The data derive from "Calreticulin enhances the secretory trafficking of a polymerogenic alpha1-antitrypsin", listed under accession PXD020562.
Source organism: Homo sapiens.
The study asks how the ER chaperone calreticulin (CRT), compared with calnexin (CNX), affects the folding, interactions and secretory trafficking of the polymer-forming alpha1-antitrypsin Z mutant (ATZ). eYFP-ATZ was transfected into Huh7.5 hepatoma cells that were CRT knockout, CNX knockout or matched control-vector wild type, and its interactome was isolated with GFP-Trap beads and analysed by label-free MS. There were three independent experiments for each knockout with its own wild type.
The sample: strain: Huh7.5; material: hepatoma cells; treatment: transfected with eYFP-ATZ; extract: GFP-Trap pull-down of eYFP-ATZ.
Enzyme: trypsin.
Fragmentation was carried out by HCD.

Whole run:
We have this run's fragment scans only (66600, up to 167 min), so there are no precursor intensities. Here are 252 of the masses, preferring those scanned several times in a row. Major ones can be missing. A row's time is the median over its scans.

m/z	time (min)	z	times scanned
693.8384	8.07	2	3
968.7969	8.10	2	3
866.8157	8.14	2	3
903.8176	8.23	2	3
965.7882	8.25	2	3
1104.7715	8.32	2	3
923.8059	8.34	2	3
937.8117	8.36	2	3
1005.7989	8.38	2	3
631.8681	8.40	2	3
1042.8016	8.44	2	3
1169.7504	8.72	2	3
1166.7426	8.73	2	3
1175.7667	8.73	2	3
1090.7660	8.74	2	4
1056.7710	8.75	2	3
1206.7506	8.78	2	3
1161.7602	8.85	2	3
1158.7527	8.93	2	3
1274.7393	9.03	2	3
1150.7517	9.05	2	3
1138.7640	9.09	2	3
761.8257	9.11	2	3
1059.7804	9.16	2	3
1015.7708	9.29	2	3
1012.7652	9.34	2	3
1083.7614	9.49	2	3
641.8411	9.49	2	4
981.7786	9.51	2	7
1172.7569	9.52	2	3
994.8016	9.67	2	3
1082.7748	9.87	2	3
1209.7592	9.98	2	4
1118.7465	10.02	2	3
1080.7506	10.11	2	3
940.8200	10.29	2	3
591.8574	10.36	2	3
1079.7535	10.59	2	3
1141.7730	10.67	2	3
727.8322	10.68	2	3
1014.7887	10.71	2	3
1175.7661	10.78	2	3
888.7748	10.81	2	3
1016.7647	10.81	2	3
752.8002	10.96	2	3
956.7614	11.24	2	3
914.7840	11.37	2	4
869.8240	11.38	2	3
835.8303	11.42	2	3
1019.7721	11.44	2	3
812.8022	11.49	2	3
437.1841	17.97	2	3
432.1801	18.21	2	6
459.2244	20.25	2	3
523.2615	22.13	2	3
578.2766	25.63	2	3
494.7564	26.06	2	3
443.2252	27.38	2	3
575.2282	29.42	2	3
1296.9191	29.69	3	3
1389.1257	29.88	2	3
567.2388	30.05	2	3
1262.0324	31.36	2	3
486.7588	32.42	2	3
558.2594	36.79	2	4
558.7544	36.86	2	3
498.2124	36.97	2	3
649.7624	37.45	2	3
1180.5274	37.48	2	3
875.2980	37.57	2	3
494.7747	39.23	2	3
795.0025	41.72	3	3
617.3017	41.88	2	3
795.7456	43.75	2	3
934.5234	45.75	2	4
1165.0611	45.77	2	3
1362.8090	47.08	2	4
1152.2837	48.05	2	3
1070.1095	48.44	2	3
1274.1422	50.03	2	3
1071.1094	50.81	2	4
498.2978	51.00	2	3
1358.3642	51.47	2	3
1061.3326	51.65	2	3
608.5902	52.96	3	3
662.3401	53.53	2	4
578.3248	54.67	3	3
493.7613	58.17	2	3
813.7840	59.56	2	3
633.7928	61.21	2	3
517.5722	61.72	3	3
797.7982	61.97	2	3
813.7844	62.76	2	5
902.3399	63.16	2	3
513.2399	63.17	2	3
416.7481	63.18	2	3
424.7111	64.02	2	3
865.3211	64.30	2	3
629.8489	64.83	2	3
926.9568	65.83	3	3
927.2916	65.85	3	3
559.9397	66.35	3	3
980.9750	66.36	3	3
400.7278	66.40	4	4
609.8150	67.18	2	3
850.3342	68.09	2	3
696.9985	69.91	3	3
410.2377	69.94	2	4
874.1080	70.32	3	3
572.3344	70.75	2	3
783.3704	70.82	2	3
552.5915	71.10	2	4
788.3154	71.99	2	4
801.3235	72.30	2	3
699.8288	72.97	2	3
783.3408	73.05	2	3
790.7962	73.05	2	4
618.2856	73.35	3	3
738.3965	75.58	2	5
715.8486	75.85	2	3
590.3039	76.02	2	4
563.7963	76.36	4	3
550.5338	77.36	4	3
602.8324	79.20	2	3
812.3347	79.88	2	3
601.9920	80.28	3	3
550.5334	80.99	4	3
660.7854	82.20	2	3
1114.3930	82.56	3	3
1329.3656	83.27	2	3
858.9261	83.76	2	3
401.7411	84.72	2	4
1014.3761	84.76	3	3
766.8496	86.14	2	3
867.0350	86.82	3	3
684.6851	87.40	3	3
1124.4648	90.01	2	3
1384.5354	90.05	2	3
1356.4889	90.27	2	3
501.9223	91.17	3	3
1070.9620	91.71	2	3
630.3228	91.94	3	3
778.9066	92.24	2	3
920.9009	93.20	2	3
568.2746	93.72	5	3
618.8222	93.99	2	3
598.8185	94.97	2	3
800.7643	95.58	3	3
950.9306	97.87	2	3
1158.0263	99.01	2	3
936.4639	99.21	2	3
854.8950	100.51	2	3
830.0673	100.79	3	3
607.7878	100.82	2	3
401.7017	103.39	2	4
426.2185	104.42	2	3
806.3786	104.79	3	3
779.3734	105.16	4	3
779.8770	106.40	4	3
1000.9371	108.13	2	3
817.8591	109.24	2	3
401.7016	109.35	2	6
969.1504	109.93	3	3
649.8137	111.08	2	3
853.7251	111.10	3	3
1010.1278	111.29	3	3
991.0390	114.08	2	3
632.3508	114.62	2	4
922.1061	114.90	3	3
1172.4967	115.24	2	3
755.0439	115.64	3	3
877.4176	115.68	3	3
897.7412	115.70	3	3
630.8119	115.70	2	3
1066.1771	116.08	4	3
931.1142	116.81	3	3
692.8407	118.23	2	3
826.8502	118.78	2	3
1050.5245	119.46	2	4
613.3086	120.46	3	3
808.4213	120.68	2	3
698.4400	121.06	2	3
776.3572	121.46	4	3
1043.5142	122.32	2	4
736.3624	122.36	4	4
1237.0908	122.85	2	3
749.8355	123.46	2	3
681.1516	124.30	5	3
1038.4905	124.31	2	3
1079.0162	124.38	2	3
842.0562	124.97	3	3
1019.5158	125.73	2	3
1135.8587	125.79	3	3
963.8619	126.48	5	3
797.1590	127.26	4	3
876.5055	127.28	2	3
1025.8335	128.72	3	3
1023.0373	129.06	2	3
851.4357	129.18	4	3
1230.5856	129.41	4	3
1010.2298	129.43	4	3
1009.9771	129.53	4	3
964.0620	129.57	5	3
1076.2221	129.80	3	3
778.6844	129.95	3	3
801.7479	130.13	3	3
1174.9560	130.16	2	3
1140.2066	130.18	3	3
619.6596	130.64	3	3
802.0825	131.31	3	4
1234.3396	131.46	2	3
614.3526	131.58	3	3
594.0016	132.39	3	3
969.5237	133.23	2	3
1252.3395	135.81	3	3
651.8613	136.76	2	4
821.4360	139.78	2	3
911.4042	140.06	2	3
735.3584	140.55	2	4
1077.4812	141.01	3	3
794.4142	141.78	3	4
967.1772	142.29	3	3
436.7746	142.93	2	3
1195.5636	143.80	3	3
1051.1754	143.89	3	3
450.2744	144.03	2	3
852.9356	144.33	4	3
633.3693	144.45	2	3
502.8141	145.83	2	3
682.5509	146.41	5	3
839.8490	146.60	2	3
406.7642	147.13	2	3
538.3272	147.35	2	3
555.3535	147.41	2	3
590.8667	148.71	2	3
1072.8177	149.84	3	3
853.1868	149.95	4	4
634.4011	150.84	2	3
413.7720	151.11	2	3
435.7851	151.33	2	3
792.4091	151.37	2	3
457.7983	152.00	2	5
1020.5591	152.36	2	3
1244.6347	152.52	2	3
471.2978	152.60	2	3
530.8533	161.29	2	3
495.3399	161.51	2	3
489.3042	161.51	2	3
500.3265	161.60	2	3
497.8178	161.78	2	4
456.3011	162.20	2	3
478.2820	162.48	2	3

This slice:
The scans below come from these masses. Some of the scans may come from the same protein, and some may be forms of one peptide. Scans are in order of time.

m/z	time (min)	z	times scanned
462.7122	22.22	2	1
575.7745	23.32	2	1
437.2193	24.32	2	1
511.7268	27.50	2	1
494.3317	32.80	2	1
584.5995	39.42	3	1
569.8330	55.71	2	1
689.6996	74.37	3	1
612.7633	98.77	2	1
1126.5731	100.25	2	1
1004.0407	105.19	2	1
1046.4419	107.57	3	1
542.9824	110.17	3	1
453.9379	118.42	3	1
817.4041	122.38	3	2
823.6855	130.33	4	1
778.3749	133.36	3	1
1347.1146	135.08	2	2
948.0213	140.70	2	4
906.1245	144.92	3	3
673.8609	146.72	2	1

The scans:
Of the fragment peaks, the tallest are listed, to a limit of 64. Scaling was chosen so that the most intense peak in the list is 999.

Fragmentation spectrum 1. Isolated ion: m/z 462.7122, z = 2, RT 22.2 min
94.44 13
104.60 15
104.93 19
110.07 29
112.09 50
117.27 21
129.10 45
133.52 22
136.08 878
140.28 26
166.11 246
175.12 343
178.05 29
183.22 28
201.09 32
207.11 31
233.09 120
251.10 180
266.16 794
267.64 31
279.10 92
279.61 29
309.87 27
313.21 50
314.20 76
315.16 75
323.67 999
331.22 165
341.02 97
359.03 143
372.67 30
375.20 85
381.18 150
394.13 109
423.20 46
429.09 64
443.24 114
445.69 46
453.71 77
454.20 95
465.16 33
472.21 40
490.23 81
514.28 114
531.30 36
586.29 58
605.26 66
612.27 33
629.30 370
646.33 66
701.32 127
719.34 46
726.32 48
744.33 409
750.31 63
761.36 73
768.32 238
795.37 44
Best hit: YDDAERR, very strong
Source protein: Elongation factor 1-delta (EEF1D, P29692)
Fragment matches: y5++ 323.67 | imm Y 136.08 | y4++ 266.16 | y6-NH3 744.33 | y5-NH3 629.30 | y1 175.12 | a2 251.10 | y2 331.22 | y6++ 381.18 | y4-NH3 514.28 | y3-NH3 443.24 | b3 394.13 | parent-NH3++ 454.20 | b2 279.10 | parent-H2O++ 453.71 | y2-NH3 314.20 | y5-NH3++ 315.16 | y6 761.36 | y5 646.33 | b6 750.31 | y2-H2O 313.21 | imm R-NH3 112.09 | int DAER 472.21 | y4 531.30 | b4 465.16 | int AE 201.09 | y6-NH3++ 372.67

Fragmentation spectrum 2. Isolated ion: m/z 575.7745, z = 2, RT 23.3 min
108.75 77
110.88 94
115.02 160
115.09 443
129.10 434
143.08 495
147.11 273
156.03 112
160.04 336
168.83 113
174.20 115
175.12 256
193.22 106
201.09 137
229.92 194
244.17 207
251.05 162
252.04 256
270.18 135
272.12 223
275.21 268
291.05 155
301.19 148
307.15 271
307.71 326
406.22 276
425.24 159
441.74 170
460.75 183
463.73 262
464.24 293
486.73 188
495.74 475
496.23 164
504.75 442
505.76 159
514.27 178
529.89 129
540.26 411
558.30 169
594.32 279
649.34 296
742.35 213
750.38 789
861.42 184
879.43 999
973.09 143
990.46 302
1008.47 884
Best hit: AAEETNMEKK, very strong
Source protein: LIM domain and actin-binding protein 1 (LIMA1, Q9UHB6)
Fragment matches: y7 879.43 | y8 1008.47 | y6 750.38 | b2 143.08 | y8-H2O++ 495.74 | a2 115.09 | y8++ 504.75 | y1-H2O 129.10 | y9++ 540.26 | y8-H2O 990.46 | y5 649.34 | y1 147.11 | y2 275.21 | b3 272.12 | y7-H2O 861.42 | y8-NH3++ 496.23 | int AE 201.09

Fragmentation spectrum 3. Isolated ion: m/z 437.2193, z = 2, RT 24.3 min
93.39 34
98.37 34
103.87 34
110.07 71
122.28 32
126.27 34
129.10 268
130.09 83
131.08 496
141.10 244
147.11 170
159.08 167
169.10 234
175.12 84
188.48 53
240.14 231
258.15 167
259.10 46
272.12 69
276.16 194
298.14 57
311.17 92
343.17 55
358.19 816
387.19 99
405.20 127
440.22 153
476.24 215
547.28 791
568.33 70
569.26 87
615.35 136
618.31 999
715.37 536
Best hit: SAPAAAEEK, very strong
Source protein: Large ribosomal subunit protein P2 (RPLP2, P05387)
Fragment matches: y6 618.31 | y7++ 358.19 | y5 547.28 | y7 715.37 | a2 131.08 | y1-H2O 129.10 | int AP-CO 141.10 | int AP 169.10 | int APA 240.14 | y4 476.24 | y2 276.16 | y1 147.11 | b2 159.08 | y2-H2O 258.15 | int PAAAE 440.22 | y3 405.20 | y3-H2O 387.19 | int APAA 311.17 | int PAAAEE 569.26 | y1-NH3 130.09

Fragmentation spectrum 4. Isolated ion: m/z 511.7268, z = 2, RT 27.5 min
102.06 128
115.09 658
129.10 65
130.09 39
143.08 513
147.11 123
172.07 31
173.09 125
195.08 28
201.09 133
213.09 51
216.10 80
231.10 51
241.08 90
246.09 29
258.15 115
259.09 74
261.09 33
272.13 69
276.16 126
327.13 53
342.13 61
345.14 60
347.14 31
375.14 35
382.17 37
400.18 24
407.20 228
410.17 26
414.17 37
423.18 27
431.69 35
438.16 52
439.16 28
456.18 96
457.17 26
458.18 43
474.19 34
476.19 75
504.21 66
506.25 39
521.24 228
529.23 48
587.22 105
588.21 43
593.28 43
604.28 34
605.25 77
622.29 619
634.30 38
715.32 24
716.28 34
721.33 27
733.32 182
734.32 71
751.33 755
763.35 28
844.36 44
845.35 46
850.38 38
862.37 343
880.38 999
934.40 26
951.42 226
Compared with scan 2, this peptide measures about 128.10 Da lighter. Shared peaks include that scan's b2, b3 and y1. Shifted by that mass: scan 2's y5 to 521.24 (y4 here), y6 to 622.29 (y5 here), y7 to 751.33 (y6 here), y8 to 880.38 (y7 here).
Best hit: AAEETNMEK, very strong
Source protein: LIM domain and actin-binding protein 1 (LIMA1, Q9UHB6)
Fragment matches: y7 880.38 | y6 751.33 | a2 115.09 | y5 622.29 | b2 143.08 | y7-H2O 862.37 | y3 407.20 | y4 521.24 | y8 951.42 | y6-H2O 733.32 | int AE 201.09 | imm E 102.06 | y2 276.16 | int AE-CO 173.09 | y1 147.11 | y2-H2O 258.15 | int EE-H2O 241.08 | int TN 216.10 | int ETNM 476.19 | int EE 259.09 | b3 272.13 | y4-NH3 504.21 | y1-H2O 129.10 | int ETN 345.14 | int ETN-H2O 327.13 | int ET 231.10 | int ET-H2O 213.09 | y1-NH3 130.09 | y7-H2O++ 431.69 | int NME 375.14 | int EETN 474.19 | y5-H2O 604.28 | int ME 261.09 | int TNM 347.14 | int NM 246.09

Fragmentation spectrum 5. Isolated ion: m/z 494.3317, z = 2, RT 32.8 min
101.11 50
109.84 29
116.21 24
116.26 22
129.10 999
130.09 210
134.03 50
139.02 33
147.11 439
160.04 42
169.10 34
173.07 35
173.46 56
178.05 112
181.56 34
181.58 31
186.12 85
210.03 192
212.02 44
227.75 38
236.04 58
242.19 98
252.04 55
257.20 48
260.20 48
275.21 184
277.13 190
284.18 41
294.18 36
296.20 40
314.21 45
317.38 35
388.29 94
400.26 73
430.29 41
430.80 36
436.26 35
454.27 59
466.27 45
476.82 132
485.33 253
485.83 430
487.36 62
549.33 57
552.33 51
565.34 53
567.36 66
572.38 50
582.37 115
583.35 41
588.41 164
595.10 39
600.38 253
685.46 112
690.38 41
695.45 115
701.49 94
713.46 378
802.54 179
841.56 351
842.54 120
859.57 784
Best hit: KGTLTVLKK, very strong
Source protein: LIM domain and actin-binding protein 1 (LIMA1, Q9UHB6)
Fragment matches: y1-H2O 129.10 | y8 859.57 | y1 147.11 | parent-NH3++ 485.83 | b7 713.46 | b8 841.56 | parent-H2O++ 485.33 | b6 600.38 | y1-NH3 130.09 | y2 275.21 | y7 802.54 | y5 588.41 | y8-NH3 842.54 | b7-H2O 695.45 | b6-H2O 582.37 | a7 685.46 | int LK 242.19 | y6 701.49 | y3 388.29 | b2 186.12 | b4 400.26 | y4 487.36 | a1 101.11 | a6 572.38 | y2-H2O 257.20 | int LTV 314.21 | y8++ 430.29 | b6-NH3 583.35 | int LTV-H2O 296.20 | b2-NH3 169.10

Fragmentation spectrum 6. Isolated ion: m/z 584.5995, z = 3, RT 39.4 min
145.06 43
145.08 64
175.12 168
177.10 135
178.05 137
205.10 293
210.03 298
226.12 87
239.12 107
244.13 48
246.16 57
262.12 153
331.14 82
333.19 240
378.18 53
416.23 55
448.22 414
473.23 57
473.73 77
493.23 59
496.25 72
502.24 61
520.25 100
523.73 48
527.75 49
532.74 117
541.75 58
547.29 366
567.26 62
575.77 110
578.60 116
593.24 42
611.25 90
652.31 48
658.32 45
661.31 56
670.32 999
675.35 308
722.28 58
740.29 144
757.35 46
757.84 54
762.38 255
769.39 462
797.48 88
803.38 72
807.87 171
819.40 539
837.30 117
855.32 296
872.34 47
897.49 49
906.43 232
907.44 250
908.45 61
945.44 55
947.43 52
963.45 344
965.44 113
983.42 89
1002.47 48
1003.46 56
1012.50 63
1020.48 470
Best hit: HTENEEDKVSSSSFR, very strong
Source protein: Bifunctional coenzyme A synthase (COASY, Q13057)
Fragment matches: y6 670.32 | y7 769.39 | b7 855.32 | y14++ 807.87 | y1 175.12 | b6 740.29 | b7-H2O 837.30 | b9-H2O++ 532.74 | parent-H2O+++ 578.60 | b2 239.12 | b5 611.25 | y4 496.25 | y9 1012.50 | b6-H2O 722.28 | b9++ 541.75 | y8 897.49 | y6-H2O 652.31 | y13++ 757.35 | b5-H2O 593.24

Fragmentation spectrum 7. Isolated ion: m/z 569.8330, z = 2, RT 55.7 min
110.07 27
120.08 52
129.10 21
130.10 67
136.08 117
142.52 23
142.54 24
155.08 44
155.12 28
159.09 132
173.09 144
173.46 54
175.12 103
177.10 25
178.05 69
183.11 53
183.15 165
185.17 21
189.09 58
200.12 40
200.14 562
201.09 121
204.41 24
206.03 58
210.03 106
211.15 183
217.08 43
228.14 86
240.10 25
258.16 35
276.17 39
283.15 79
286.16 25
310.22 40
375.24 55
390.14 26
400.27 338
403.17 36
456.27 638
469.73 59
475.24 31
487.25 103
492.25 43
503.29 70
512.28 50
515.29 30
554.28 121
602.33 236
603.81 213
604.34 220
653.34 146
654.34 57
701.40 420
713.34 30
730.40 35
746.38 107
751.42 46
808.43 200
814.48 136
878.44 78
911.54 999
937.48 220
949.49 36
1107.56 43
Best hit: NIPLVSDPKR, very strong
Source protein: Peroxiredoxin-1 (PRDX1, Q06830)
Fragment matches: y8 911.54 | y8++ 456.27 | a2 200.14 | y6 701.40 | y3 400.27 | y5 602.33 | int IP 211.15 | int IP-CO 183.15 | y7 814.48 | y1 175.12 | b2 228.14 | int PLVSD 512.28 | int PLV 310.22 | y4 515.29

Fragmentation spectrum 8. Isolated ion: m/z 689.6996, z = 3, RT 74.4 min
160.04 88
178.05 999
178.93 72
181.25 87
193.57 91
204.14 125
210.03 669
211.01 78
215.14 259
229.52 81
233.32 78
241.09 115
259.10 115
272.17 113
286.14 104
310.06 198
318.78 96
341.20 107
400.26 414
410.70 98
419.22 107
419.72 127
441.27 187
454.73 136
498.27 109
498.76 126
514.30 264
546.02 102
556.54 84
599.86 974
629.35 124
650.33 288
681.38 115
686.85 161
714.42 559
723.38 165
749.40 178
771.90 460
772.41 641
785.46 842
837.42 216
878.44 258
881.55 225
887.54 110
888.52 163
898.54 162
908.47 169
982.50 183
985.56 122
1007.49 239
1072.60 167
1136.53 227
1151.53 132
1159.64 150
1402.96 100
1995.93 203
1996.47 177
Best hit: KPQAPSNNASSSLASLNPVGK, very strong
Source protein: GAS2-like protein 3 (GAS2L3, Q86XJ1)
Fragment matches: y8 785.46 | y7 714.42 | y4 400.26 | y5 514.30 | b8 837.42 | b9 908.47 | y11 1072.60 | b7 723.38 | y9 898.54 | y12 1159.64 | b9++ 454.73 | b12-H2O 1151.53 | y2 204.14 | y10 985.56 | b8++ 419.22 | b8-NH3++ 410.70

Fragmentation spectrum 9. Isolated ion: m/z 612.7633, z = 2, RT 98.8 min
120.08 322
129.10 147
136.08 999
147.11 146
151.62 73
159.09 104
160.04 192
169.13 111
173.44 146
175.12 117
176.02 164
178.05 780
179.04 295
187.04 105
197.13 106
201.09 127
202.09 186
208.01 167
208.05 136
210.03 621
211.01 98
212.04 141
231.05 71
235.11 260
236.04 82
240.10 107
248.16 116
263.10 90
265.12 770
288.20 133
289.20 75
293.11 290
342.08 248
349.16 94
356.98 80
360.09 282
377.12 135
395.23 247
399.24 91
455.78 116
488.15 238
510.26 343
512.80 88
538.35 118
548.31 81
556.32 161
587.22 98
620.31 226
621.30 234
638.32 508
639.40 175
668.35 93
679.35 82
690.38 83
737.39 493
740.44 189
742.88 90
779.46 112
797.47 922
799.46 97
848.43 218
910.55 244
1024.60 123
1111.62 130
Best hit: C(+57.02)SEQ(-17.03)VQDFTK, weak
Source protein: COX assembly mitochondrial protein homolog (CMC1, Q7Z7K0), if the peptide is right
Fragment matches: y5 638.32 | y6 737.39 | y4 510.26 | imm F 120.08 | y3 395.23 | b4 488.15 | y5-NH3 621.30 | y5-H2O 620.31 | y7 848.43 | y1-H2O 129.10 | y1 147.11 | b3 377.12 | y2 248.16 | b5 587.22

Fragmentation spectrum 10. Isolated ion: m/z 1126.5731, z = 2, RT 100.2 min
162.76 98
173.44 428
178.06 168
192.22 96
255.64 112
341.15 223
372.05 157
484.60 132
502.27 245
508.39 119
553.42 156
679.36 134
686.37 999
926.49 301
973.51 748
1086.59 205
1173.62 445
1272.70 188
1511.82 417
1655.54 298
Best hit: LASEPQDPAAVSLPTSSVPETR, strong
Source protein: Mitotic-spindle organizing protein 2A (MZT2A, Q6P582) (or a close relative)
Fragment matches: y9 973.51 | y11 1173.62 | y15 1511.82 | y18++ 926.49 | y4 502.27 | int PQD 341.15 | y10 1086.59 | y12 1272.70

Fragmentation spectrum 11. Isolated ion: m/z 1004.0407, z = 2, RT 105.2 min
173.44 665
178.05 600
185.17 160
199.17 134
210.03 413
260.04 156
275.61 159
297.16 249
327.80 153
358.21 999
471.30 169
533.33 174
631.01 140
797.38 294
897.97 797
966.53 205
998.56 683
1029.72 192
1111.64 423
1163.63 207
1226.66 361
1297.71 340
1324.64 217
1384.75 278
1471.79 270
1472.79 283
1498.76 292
Best hit: VIPAQNSADLPESTLLPNK, very strong
Source protein: GAS2-like protein 3 (GAS2L3, Q86XJ1)
Fragment matches: y3 358.21 | y17++ 897.97 | y9 998.56 | y10 1111.64 | y11 1226.66 | y12 1297.71 | y13 1384.75 | int PAQ 297.16 | y4 471.30 | a2 185.17

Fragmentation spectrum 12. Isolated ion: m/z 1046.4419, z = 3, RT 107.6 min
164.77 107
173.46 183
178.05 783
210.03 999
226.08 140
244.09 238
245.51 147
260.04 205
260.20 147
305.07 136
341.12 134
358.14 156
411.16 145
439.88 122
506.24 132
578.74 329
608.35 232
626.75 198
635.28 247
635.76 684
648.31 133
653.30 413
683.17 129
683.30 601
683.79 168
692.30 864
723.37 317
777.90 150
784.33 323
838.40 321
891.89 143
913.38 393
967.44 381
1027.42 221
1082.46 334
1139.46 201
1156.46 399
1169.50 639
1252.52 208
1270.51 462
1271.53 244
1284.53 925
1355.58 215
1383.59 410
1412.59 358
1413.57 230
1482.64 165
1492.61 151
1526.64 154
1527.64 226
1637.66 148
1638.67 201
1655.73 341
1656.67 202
Best hit: EGHSLEMENENLVENGADSDEDDNSFLK, very strong
Source protein: LIM domain and actin-binding protein 1 (LIMA1, Q9UHB6)
Fragment matches: y11 1284.53 | b12++ 692.30 | b11++ 635.76 | y10 1169.50 | b12-H2O++ 683.30 | b11 1270.51 | b6 653.30 | b12 1383.59 | b10 1156.46 | b8 913.38 | y8 967.44 | y13 1412.59 | y9 1082.46 | b10++ 578.74 | b7 784.33 | y7 838.40 | y6 723.37 | b6-H2O 635.28 | int EN 244.09 | y5 608.35 | y14 13C 1527.64 | b9 1027.42 | y12 1355.58 | y15-NH3 1638.67 | b11-H2O++ 626.75 | b12-NH3++ 683.79 | b13 1482.64 | int NEN 358.14 | y14 1526.64 | y15-H2O 1637.66 | y2 260.20 | b4 411.16 | b16++ 891.89 | int EN-H2O 226.08 | b5-H2O 506.24

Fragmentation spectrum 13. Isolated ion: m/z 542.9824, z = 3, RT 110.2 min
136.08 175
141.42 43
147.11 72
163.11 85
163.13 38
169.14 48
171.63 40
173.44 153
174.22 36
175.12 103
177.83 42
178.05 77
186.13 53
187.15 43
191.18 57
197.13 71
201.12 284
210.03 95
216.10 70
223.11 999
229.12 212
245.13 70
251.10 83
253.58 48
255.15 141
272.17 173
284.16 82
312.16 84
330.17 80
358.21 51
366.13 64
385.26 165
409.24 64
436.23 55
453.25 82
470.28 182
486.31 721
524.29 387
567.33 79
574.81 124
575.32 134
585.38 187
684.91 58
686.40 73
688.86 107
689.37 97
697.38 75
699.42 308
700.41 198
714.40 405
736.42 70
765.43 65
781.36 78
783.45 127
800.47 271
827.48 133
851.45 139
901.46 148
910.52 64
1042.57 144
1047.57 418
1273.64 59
Best hit: KNNLPFLTNVTLPR, very strong
Source protein: Acyl-CoA:lysophosphatidylglycerol acyltransferase 1 (LPGAT1, Q92604)
Fragment matches: y4 486.31 | b6 714.40 | y6 699.42 | y7 800.47 | y5 585.38 | b4 470.28 | y2 272.17 | y3 385.26 | b9 1042.57 | y2-NH3 255.15 | b7 827.48 | y7-NH3 783.45 | y1 175.12 | b5++ 284.16 | b4-NH3 453.25 | b5 567.33 | b6-NH3 697.38 | a6 686.40 | b8-H2O 910.52 | int LPF 358.21

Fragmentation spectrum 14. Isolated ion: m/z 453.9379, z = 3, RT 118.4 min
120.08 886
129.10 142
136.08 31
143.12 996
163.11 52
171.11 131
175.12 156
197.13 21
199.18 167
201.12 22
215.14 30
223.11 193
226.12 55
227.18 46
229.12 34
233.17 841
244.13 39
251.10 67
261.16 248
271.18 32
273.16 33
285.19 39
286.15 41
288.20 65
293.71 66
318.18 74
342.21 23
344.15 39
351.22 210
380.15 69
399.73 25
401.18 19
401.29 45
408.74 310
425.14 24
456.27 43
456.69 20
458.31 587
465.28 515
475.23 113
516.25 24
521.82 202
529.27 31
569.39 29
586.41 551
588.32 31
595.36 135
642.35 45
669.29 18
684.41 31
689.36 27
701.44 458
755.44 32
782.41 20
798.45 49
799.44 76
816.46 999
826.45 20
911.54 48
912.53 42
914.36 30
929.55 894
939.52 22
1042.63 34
Best hit: GLFIIDDKGILR, very strong
Source protein: Peroxiredoxin-1 (PRDX1, Q06830) (or a close relative)
Fragment matches: y7 816.46 | a2 143.12 | y8 929.55 | imm F 120.08 | int LF-CO 233.17 | y4 458.31 | y5 586.41 | y8++ 465.28 | y6 701.44 | y7++ 408.74 | int LF 261.16 | y6++ 351.22 | y9++ 521.82 | int II-CO 199.18 | y1 175.12 | y10++ 595.36 | b2 171.11 | y7-NH3 799.44 | b3 318.18 | y5++ 293.71 | y2 288.20 | y7-H2O 798.45 | y8-H2O 911.54 | int II 227.18 | y3 401.29 | y8-H2O++ 456.27 | y8-NH3 912.53 | int IDD 344.15 | int DK 244.13 | y5-NH3++ 285.19 | int ID 229.12 | y9 1042.63 | y2-NH3 271.18 | y6-NH3 684.41 | y7-H2O++ 399.73 | int ID-CO 201.12

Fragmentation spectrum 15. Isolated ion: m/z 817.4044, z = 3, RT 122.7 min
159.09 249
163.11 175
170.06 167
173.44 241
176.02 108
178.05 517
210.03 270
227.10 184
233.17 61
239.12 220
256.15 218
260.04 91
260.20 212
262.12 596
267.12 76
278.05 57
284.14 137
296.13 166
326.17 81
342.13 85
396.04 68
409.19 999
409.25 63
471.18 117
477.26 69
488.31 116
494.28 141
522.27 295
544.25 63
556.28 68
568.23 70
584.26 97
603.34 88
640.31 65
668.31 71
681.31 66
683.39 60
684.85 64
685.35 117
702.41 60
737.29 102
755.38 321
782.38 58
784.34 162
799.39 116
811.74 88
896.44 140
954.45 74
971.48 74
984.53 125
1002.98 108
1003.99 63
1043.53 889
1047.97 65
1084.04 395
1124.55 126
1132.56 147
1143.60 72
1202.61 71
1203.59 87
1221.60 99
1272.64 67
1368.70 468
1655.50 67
Best hit: WPPEDEISKPEVPEDVDLDLK, strong
Source protein: LIM domain and actin-binding protein 1 (LIMA1, Q9UHB6)
Fragment matches: y9 1043.53 | y12 1368.70 | y19++ 1084.04 | y20+++ 755.38 | y9++ 522.27 | imm W 159.09 | a2 256.15 | y2 260.20 | y20++ 1132.56 | b2 284.14 | int PEDE 471.18 | y4 488.31 | int PEDEI 584.26 | y5 603.34 | parent-NH3+++ 811.74 | int PED 342.13 | int PEV 326.17 | int PPEDE 568.23 | int PPEDEI 681.31 | y6 702.41

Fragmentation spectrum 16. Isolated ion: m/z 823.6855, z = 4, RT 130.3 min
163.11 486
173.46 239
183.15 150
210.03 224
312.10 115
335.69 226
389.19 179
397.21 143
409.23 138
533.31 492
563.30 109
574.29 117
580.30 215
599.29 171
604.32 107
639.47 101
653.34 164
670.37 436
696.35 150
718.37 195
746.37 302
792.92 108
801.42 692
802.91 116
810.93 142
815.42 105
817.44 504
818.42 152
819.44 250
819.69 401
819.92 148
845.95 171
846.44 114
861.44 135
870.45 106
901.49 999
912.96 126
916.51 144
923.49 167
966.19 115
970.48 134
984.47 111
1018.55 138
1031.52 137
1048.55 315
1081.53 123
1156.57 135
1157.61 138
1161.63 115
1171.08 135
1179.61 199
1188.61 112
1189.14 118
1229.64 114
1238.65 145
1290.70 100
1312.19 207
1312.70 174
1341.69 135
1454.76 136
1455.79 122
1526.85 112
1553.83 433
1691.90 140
Best hit: LN(-17.03)SVQSSERPLFLVHPIEGSTTVFHSLASR, very weak; LNSVQ(-17.03)SSERPLFLVHPIEGSTTVFHSLASR, very weak
Source protein: Fatty acid synthase (FASN, P49327), if the peptide is right
Fragment matches, taking the likeliest candidate: y15++ 801.42 | y7 817.44 | y5 533.31 | y6 670.37 | b14 1553.83 | parent-NH3++++ 13C 819.69 | parent-NH3++++ 819.44 | y6++ 335.69 | y16+++ 580.30 | b22-H2O++ 1179.61 | b15++ 845.95 | y6-NH3 653.34 | y13++ 696.35 | y8 916.51 | b4 397.21 | y7++ 409.23 | b13 1454.76 | y16-NH3++ 861.44 | b12 1341.69 | b10 1081.53 | b23-NH3++ 1229.64 | b22++ 1188.61 | b9 984.47 | y15-NH3++ 792.92

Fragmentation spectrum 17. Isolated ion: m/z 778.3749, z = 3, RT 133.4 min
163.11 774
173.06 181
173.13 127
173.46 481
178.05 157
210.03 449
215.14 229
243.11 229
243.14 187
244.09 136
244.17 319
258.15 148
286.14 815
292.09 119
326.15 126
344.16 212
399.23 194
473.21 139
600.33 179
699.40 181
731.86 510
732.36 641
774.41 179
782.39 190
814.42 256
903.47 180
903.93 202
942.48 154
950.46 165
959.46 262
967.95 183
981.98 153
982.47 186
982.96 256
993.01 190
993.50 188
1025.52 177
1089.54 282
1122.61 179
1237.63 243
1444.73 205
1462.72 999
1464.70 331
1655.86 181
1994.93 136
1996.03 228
Best hit: DGLLENQTPEFFQDVC(+57.02)K(+68.03)PK, moderate
Source protein: Fatty acid synthase (FASN, P49327), if the peptide is right
Fragment matches: y11 1462.72 | b3 286.14 | y11++ 13C 732.36 | y11++ 731.86 | y2 244.17 | y8 1089.54 | y15-NH3++ 959.46 | y6 814.42 | int NQT 344.16 | y11-H2O 1444.73 | b4 399.23 | y12++ 782.39 | y15++ 967.95 | b2 173.06 | y5 699.40 | y4 600.33 | b9-H2O 950.46 | y7 942.48 | a3 258.15 | int NQT-H2O 326.15

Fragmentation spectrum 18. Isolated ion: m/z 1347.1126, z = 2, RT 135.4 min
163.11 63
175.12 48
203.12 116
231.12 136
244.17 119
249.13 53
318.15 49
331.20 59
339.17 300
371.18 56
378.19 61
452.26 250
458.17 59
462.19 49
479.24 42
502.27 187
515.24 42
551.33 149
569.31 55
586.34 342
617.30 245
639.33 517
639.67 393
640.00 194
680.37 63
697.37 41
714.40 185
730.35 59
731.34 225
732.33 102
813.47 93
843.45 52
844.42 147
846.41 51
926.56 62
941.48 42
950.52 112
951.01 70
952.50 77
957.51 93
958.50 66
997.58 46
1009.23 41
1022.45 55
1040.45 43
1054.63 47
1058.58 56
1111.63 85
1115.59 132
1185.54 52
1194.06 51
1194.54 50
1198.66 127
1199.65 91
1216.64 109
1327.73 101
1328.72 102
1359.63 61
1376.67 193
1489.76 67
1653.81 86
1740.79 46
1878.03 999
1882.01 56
Best hit: no peptide assigned

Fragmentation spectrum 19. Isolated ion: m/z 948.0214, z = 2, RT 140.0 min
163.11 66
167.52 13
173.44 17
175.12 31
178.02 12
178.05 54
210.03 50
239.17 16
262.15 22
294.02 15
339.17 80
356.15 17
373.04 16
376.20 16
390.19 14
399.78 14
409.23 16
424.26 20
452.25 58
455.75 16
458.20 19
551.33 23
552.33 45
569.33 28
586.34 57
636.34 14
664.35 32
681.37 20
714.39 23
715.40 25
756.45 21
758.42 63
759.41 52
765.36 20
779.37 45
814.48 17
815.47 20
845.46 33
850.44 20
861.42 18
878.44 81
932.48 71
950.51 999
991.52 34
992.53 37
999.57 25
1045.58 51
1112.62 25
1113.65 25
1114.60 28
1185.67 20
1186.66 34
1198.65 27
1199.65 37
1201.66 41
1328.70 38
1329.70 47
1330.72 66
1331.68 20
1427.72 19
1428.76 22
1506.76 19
Best hit: no peptide assigned

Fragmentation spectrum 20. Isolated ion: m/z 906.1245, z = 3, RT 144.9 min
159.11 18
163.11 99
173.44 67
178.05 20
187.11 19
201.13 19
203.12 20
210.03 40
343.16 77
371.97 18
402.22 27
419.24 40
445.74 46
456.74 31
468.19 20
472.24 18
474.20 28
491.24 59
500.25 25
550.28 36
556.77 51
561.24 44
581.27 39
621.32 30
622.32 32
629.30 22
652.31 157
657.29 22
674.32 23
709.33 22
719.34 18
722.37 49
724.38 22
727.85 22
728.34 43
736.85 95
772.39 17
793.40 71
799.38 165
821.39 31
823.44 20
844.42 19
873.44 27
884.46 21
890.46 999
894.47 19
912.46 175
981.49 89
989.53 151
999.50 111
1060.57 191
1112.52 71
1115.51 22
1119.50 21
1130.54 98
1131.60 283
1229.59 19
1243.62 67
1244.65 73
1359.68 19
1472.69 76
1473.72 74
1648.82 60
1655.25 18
Best hit: HSQDLAFLSMLNDIAAVPATAMPFR, very strong
Source protein: Fatty acid synthase (FASN, P49327)
Fragment matches: y8 890.46 | y11 1131.60 | y10 1060.57 | b8 912.46 | b7 799.38 | b6 652.31 | y9 989.53 | b9 999.50 | b10 1130.54 | b13++ 736.85 | b9-H2O 981.49 | int LND 343.16 | b13 1472.69 | b10-H2O 1112.52 | y7 793.40 | b11 1243.62 | b9-H2O++ 491.24 | b10-H2O++ 556.77 | y6 722.37 | y8++ 445.74 | b13-NH3++ 728.34 | y3 419.24 | b5 581.27 | y4 550.28 | b11++ 622.32 | b8++ 456.74 | y5 621.32 | int MLND 474.20 | y8-NH3 873.44 | y3-NH3 402.22 | b9++ 500.25 | b4 468.19 | int LS 201.13

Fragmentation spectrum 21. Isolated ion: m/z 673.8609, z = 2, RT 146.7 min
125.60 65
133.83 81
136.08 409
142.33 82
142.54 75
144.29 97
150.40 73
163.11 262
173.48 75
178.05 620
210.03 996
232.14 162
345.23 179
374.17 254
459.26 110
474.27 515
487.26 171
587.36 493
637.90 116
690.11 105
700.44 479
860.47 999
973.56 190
Best hit: (-17.03)-QVYLC(+57.02)LLEIGR, very strong
Source protein: GAS2-like protein 3 (GAS2L3, Q86XJ1)
Fragment matches: y7 860.47 | y4 474.27 | y5 587.36 | y6 700.44 | imm Y 136.08 | b3 374.17 | y8 973.56 | y3 345.23 | b4 487.26 | y2 232.14 | a4 459.26

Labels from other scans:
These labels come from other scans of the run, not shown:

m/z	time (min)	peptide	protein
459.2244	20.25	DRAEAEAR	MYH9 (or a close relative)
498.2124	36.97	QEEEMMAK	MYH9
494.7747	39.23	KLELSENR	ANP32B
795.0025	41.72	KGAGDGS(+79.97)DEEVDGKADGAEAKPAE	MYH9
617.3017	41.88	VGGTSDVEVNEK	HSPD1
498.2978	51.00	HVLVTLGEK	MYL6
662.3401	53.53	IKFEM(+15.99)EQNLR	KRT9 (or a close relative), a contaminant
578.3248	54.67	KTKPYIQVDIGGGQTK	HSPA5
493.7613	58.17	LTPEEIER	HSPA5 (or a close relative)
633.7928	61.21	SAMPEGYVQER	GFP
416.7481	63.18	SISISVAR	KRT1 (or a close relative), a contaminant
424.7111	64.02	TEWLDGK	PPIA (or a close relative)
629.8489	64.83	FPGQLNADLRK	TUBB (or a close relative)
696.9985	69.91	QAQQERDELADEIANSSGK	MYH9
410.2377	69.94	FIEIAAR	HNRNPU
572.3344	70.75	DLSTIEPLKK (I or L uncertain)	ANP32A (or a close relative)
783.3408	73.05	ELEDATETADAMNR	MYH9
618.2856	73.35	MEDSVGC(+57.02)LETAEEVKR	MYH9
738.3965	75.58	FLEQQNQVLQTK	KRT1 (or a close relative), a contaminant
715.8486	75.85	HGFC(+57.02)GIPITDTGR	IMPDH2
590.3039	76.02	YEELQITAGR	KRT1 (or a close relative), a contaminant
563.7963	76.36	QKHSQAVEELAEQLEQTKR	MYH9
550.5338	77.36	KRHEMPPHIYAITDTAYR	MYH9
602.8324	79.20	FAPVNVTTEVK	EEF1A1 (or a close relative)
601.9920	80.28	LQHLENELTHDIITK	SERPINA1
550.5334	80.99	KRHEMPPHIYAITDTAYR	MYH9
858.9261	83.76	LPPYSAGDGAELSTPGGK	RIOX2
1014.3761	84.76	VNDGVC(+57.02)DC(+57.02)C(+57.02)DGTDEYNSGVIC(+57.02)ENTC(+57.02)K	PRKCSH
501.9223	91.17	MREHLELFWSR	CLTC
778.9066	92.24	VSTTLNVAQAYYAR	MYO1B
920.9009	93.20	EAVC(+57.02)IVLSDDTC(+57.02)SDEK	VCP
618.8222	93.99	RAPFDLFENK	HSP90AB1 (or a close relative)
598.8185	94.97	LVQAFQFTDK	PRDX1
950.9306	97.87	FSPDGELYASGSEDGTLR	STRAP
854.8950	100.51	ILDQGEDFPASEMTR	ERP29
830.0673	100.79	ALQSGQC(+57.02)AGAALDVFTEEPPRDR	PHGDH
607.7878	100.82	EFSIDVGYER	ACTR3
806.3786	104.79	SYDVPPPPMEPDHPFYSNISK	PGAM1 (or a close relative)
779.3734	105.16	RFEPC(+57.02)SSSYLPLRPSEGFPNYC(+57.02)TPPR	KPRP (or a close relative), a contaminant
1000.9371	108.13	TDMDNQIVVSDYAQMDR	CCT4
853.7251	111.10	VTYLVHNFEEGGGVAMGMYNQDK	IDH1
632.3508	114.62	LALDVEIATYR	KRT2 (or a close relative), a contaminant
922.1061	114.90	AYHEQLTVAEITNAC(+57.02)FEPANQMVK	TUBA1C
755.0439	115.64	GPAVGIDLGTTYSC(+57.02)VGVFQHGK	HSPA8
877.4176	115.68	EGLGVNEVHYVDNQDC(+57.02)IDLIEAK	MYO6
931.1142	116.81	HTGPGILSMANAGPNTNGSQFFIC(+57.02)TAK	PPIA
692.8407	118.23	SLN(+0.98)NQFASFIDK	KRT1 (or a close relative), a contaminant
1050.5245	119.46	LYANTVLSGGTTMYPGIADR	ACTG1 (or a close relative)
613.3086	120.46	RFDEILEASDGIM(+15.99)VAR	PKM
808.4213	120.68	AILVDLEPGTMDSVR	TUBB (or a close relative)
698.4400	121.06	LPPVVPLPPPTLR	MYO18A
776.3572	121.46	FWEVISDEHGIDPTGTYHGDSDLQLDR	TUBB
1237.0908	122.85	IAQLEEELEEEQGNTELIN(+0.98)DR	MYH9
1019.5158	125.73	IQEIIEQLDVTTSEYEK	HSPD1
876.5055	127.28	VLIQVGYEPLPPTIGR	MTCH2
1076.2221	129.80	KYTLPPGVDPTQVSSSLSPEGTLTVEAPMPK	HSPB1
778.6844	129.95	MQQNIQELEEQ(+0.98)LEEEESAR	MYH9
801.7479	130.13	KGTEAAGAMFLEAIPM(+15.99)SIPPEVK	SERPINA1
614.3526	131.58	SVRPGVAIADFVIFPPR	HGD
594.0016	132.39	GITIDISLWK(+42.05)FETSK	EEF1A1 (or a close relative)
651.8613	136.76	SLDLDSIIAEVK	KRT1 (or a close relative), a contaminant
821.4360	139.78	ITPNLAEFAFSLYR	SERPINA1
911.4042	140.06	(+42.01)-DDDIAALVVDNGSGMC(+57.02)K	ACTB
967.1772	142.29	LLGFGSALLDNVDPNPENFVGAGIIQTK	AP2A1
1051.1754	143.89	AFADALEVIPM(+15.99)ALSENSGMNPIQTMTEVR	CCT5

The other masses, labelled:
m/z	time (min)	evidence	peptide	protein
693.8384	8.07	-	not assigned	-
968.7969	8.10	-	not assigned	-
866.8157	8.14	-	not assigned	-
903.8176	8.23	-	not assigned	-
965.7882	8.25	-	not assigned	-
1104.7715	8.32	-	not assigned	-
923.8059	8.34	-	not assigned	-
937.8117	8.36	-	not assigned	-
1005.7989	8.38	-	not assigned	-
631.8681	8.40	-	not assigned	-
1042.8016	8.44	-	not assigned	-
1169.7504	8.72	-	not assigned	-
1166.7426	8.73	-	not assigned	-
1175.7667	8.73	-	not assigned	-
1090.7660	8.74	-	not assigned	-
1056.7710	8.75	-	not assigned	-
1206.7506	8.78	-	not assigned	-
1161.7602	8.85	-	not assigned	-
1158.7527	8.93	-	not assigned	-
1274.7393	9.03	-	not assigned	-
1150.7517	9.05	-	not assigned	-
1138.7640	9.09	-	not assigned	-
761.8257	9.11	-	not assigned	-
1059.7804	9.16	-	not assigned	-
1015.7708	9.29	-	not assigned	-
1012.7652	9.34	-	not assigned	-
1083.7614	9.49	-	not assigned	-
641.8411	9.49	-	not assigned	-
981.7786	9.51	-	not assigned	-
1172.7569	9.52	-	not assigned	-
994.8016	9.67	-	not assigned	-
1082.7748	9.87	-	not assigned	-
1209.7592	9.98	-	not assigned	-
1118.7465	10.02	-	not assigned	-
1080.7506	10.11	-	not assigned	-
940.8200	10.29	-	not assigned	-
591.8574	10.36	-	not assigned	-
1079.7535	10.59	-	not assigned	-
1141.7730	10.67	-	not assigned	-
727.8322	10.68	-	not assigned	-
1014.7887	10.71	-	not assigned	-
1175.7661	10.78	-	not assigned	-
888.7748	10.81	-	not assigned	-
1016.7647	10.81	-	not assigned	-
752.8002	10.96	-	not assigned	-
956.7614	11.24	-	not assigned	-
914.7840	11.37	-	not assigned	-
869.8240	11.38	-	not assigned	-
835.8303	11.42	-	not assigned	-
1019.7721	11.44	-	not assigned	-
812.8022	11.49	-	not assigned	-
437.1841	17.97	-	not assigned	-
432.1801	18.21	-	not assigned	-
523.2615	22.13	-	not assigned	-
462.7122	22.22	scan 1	YDDAERR	EEF1D
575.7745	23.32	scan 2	AAEETNMEKK	LIMA1
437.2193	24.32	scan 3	SAPAAAEEK	RPLP2
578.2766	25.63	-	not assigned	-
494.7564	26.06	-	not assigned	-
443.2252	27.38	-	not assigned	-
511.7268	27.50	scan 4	AAEETNMEK	LIMA1
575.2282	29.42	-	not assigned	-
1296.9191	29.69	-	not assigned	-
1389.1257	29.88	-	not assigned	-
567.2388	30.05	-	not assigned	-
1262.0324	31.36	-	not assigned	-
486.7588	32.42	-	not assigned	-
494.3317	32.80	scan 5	KGTLTVLKK	LIMA1
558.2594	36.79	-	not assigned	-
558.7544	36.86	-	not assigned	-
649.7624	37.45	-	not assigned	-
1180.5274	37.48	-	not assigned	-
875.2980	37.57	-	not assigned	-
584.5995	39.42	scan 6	HTENEEDKVSSSSFR	COASY
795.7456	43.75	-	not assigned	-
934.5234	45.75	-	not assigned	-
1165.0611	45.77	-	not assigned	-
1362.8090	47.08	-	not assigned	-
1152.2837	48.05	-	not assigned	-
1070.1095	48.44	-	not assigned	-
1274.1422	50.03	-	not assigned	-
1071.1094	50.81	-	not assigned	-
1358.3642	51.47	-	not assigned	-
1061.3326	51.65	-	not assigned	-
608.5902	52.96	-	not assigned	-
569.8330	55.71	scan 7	NIPLVSDPKR	PRDX1
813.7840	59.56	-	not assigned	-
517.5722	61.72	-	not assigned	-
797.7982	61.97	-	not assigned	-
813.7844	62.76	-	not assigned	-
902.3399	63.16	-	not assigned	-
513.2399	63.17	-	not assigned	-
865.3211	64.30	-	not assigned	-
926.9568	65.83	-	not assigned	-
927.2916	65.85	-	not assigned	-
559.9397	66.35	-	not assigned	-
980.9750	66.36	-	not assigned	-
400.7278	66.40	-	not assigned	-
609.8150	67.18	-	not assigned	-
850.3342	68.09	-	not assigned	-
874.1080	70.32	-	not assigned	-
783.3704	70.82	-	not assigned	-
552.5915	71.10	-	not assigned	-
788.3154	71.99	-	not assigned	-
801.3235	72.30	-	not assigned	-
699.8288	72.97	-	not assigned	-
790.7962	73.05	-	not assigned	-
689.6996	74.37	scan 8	KPQAPSNNASSSLASLNPVGK	GAS2L3
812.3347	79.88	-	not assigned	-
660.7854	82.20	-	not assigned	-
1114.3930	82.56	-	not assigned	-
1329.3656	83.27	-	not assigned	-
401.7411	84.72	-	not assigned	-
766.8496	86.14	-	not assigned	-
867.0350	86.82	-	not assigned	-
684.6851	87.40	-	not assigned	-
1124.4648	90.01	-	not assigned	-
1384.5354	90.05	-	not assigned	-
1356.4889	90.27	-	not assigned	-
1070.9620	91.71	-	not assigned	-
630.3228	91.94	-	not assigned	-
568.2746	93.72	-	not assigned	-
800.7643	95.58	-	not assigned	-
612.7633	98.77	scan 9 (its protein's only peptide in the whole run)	C(+57.02)SEQ(-17.03)VQDFTK (uncertain)	CMC1, if the peptide is right (rests on one peptide)
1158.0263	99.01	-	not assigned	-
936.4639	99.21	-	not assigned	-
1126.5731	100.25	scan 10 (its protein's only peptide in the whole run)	LASEPQDPAAVSLPTSSVPETR	MZT2A (or a close relative) (rests on one peptide)
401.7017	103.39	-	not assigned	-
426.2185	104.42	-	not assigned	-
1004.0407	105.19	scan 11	VIPAQNSADLPESTLLPNK	GAS2L3
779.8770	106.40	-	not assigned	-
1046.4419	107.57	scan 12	EGHSLEMENENLVENGADSDEDDNSFLK	LIMA1
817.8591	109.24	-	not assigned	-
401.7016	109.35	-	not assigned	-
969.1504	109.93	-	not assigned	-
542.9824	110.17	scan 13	KNNLPFLTNVTLPR	LPGAT1
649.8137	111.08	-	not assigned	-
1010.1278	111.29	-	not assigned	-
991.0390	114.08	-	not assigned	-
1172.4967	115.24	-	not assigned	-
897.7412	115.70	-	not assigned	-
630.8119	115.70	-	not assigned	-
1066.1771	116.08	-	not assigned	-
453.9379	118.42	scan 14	GLFIIDDKGILR	PRDX1 (or a close relative)
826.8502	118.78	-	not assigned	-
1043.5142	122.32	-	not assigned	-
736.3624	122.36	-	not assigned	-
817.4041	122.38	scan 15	WPPEDEISKPEVPEDVDLDLK	LIMA1
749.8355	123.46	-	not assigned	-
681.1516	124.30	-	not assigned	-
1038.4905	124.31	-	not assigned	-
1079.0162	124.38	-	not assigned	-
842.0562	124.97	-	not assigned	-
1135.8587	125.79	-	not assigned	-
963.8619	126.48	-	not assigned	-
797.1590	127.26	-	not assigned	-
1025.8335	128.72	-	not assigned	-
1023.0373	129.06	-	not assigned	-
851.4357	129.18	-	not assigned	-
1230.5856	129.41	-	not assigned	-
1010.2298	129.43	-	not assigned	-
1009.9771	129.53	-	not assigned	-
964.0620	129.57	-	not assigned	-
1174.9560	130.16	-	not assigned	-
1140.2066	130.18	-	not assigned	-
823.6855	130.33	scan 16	LN(-17.03)SVQSSERPLFLVHPIEGSTTVFHSLASR (only a guess)	FASN, if the peptide is right
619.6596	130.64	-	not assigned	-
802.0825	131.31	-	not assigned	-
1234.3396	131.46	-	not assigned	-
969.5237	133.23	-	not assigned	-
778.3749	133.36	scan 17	DGLLENQTPEFFQDVC(+57.02)K(+68.03)PK (uncertain)	FASN, if the peptide is right
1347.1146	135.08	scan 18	not assigned	-
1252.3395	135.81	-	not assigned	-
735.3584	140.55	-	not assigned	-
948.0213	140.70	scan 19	not assigned	-
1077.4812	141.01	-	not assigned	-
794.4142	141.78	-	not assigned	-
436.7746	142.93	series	likely a PEG-type polymer or detergent, in a series with steps of C2H4O	-
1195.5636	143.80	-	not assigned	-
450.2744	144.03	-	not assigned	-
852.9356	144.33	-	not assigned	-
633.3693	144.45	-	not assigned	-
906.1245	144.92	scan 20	HSQDLAFLSMLNDIAAVPATAMPFR	FASN
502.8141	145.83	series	likely a PEG-type polymer or detergent, in a series with steps of C2H4O	-
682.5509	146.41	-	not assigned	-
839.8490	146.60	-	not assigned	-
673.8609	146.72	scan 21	(-17.03)-QVYLC(+57.02)LLEIGR	GAS2L3
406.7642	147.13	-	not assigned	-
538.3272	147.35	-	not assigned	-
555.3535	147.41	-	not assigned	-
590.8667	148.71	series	likely a PEG-type polymer or detergent, in a series with steps of C2H4O	-
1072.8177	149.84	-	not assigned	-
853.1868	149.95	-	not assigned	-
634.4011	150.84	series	likely a PEG-type polymer or detergent, in a series with steps of C2H4O	-
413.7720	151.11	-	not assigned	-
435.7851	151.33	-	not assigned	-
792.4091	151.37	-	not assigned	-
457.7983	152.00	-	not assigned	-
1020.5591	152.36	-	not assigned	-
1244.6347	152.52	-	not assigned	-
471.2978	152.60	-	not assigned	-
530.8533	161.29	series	likely a PEG-type polymer or detergent, in a series with steps of C2H4O	-
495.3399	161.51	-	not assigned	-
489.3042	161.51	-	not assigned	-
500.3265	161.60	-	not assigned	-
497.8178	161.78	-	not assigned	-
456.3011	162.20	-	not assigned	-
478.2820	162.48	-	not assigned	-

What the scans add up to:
- Scans 2, 4, 5, 12 and 15: 5 peptides of LIM domain and actin-binding protein 1 (LIMA1, Q9UHB6). These scans cover residues 44-53, 66-74, 556-576 and 668-695 of its 759 residues.
- Scans 7 and 14: 2 peptides of Peroxiredoxin-1 (PRDX1, Q06830). These scans cover residues 101-110 and 129-140 of its 199 residues. 1 of the peptides could also come from a close relative.
- Scans 8, 11 and 21: 3 peptides of GAS2-like protein 3 (GAS2L3, Q86XJ1). These scans cover residues 156-166, 394-414 and 446-464 of its 694 residues.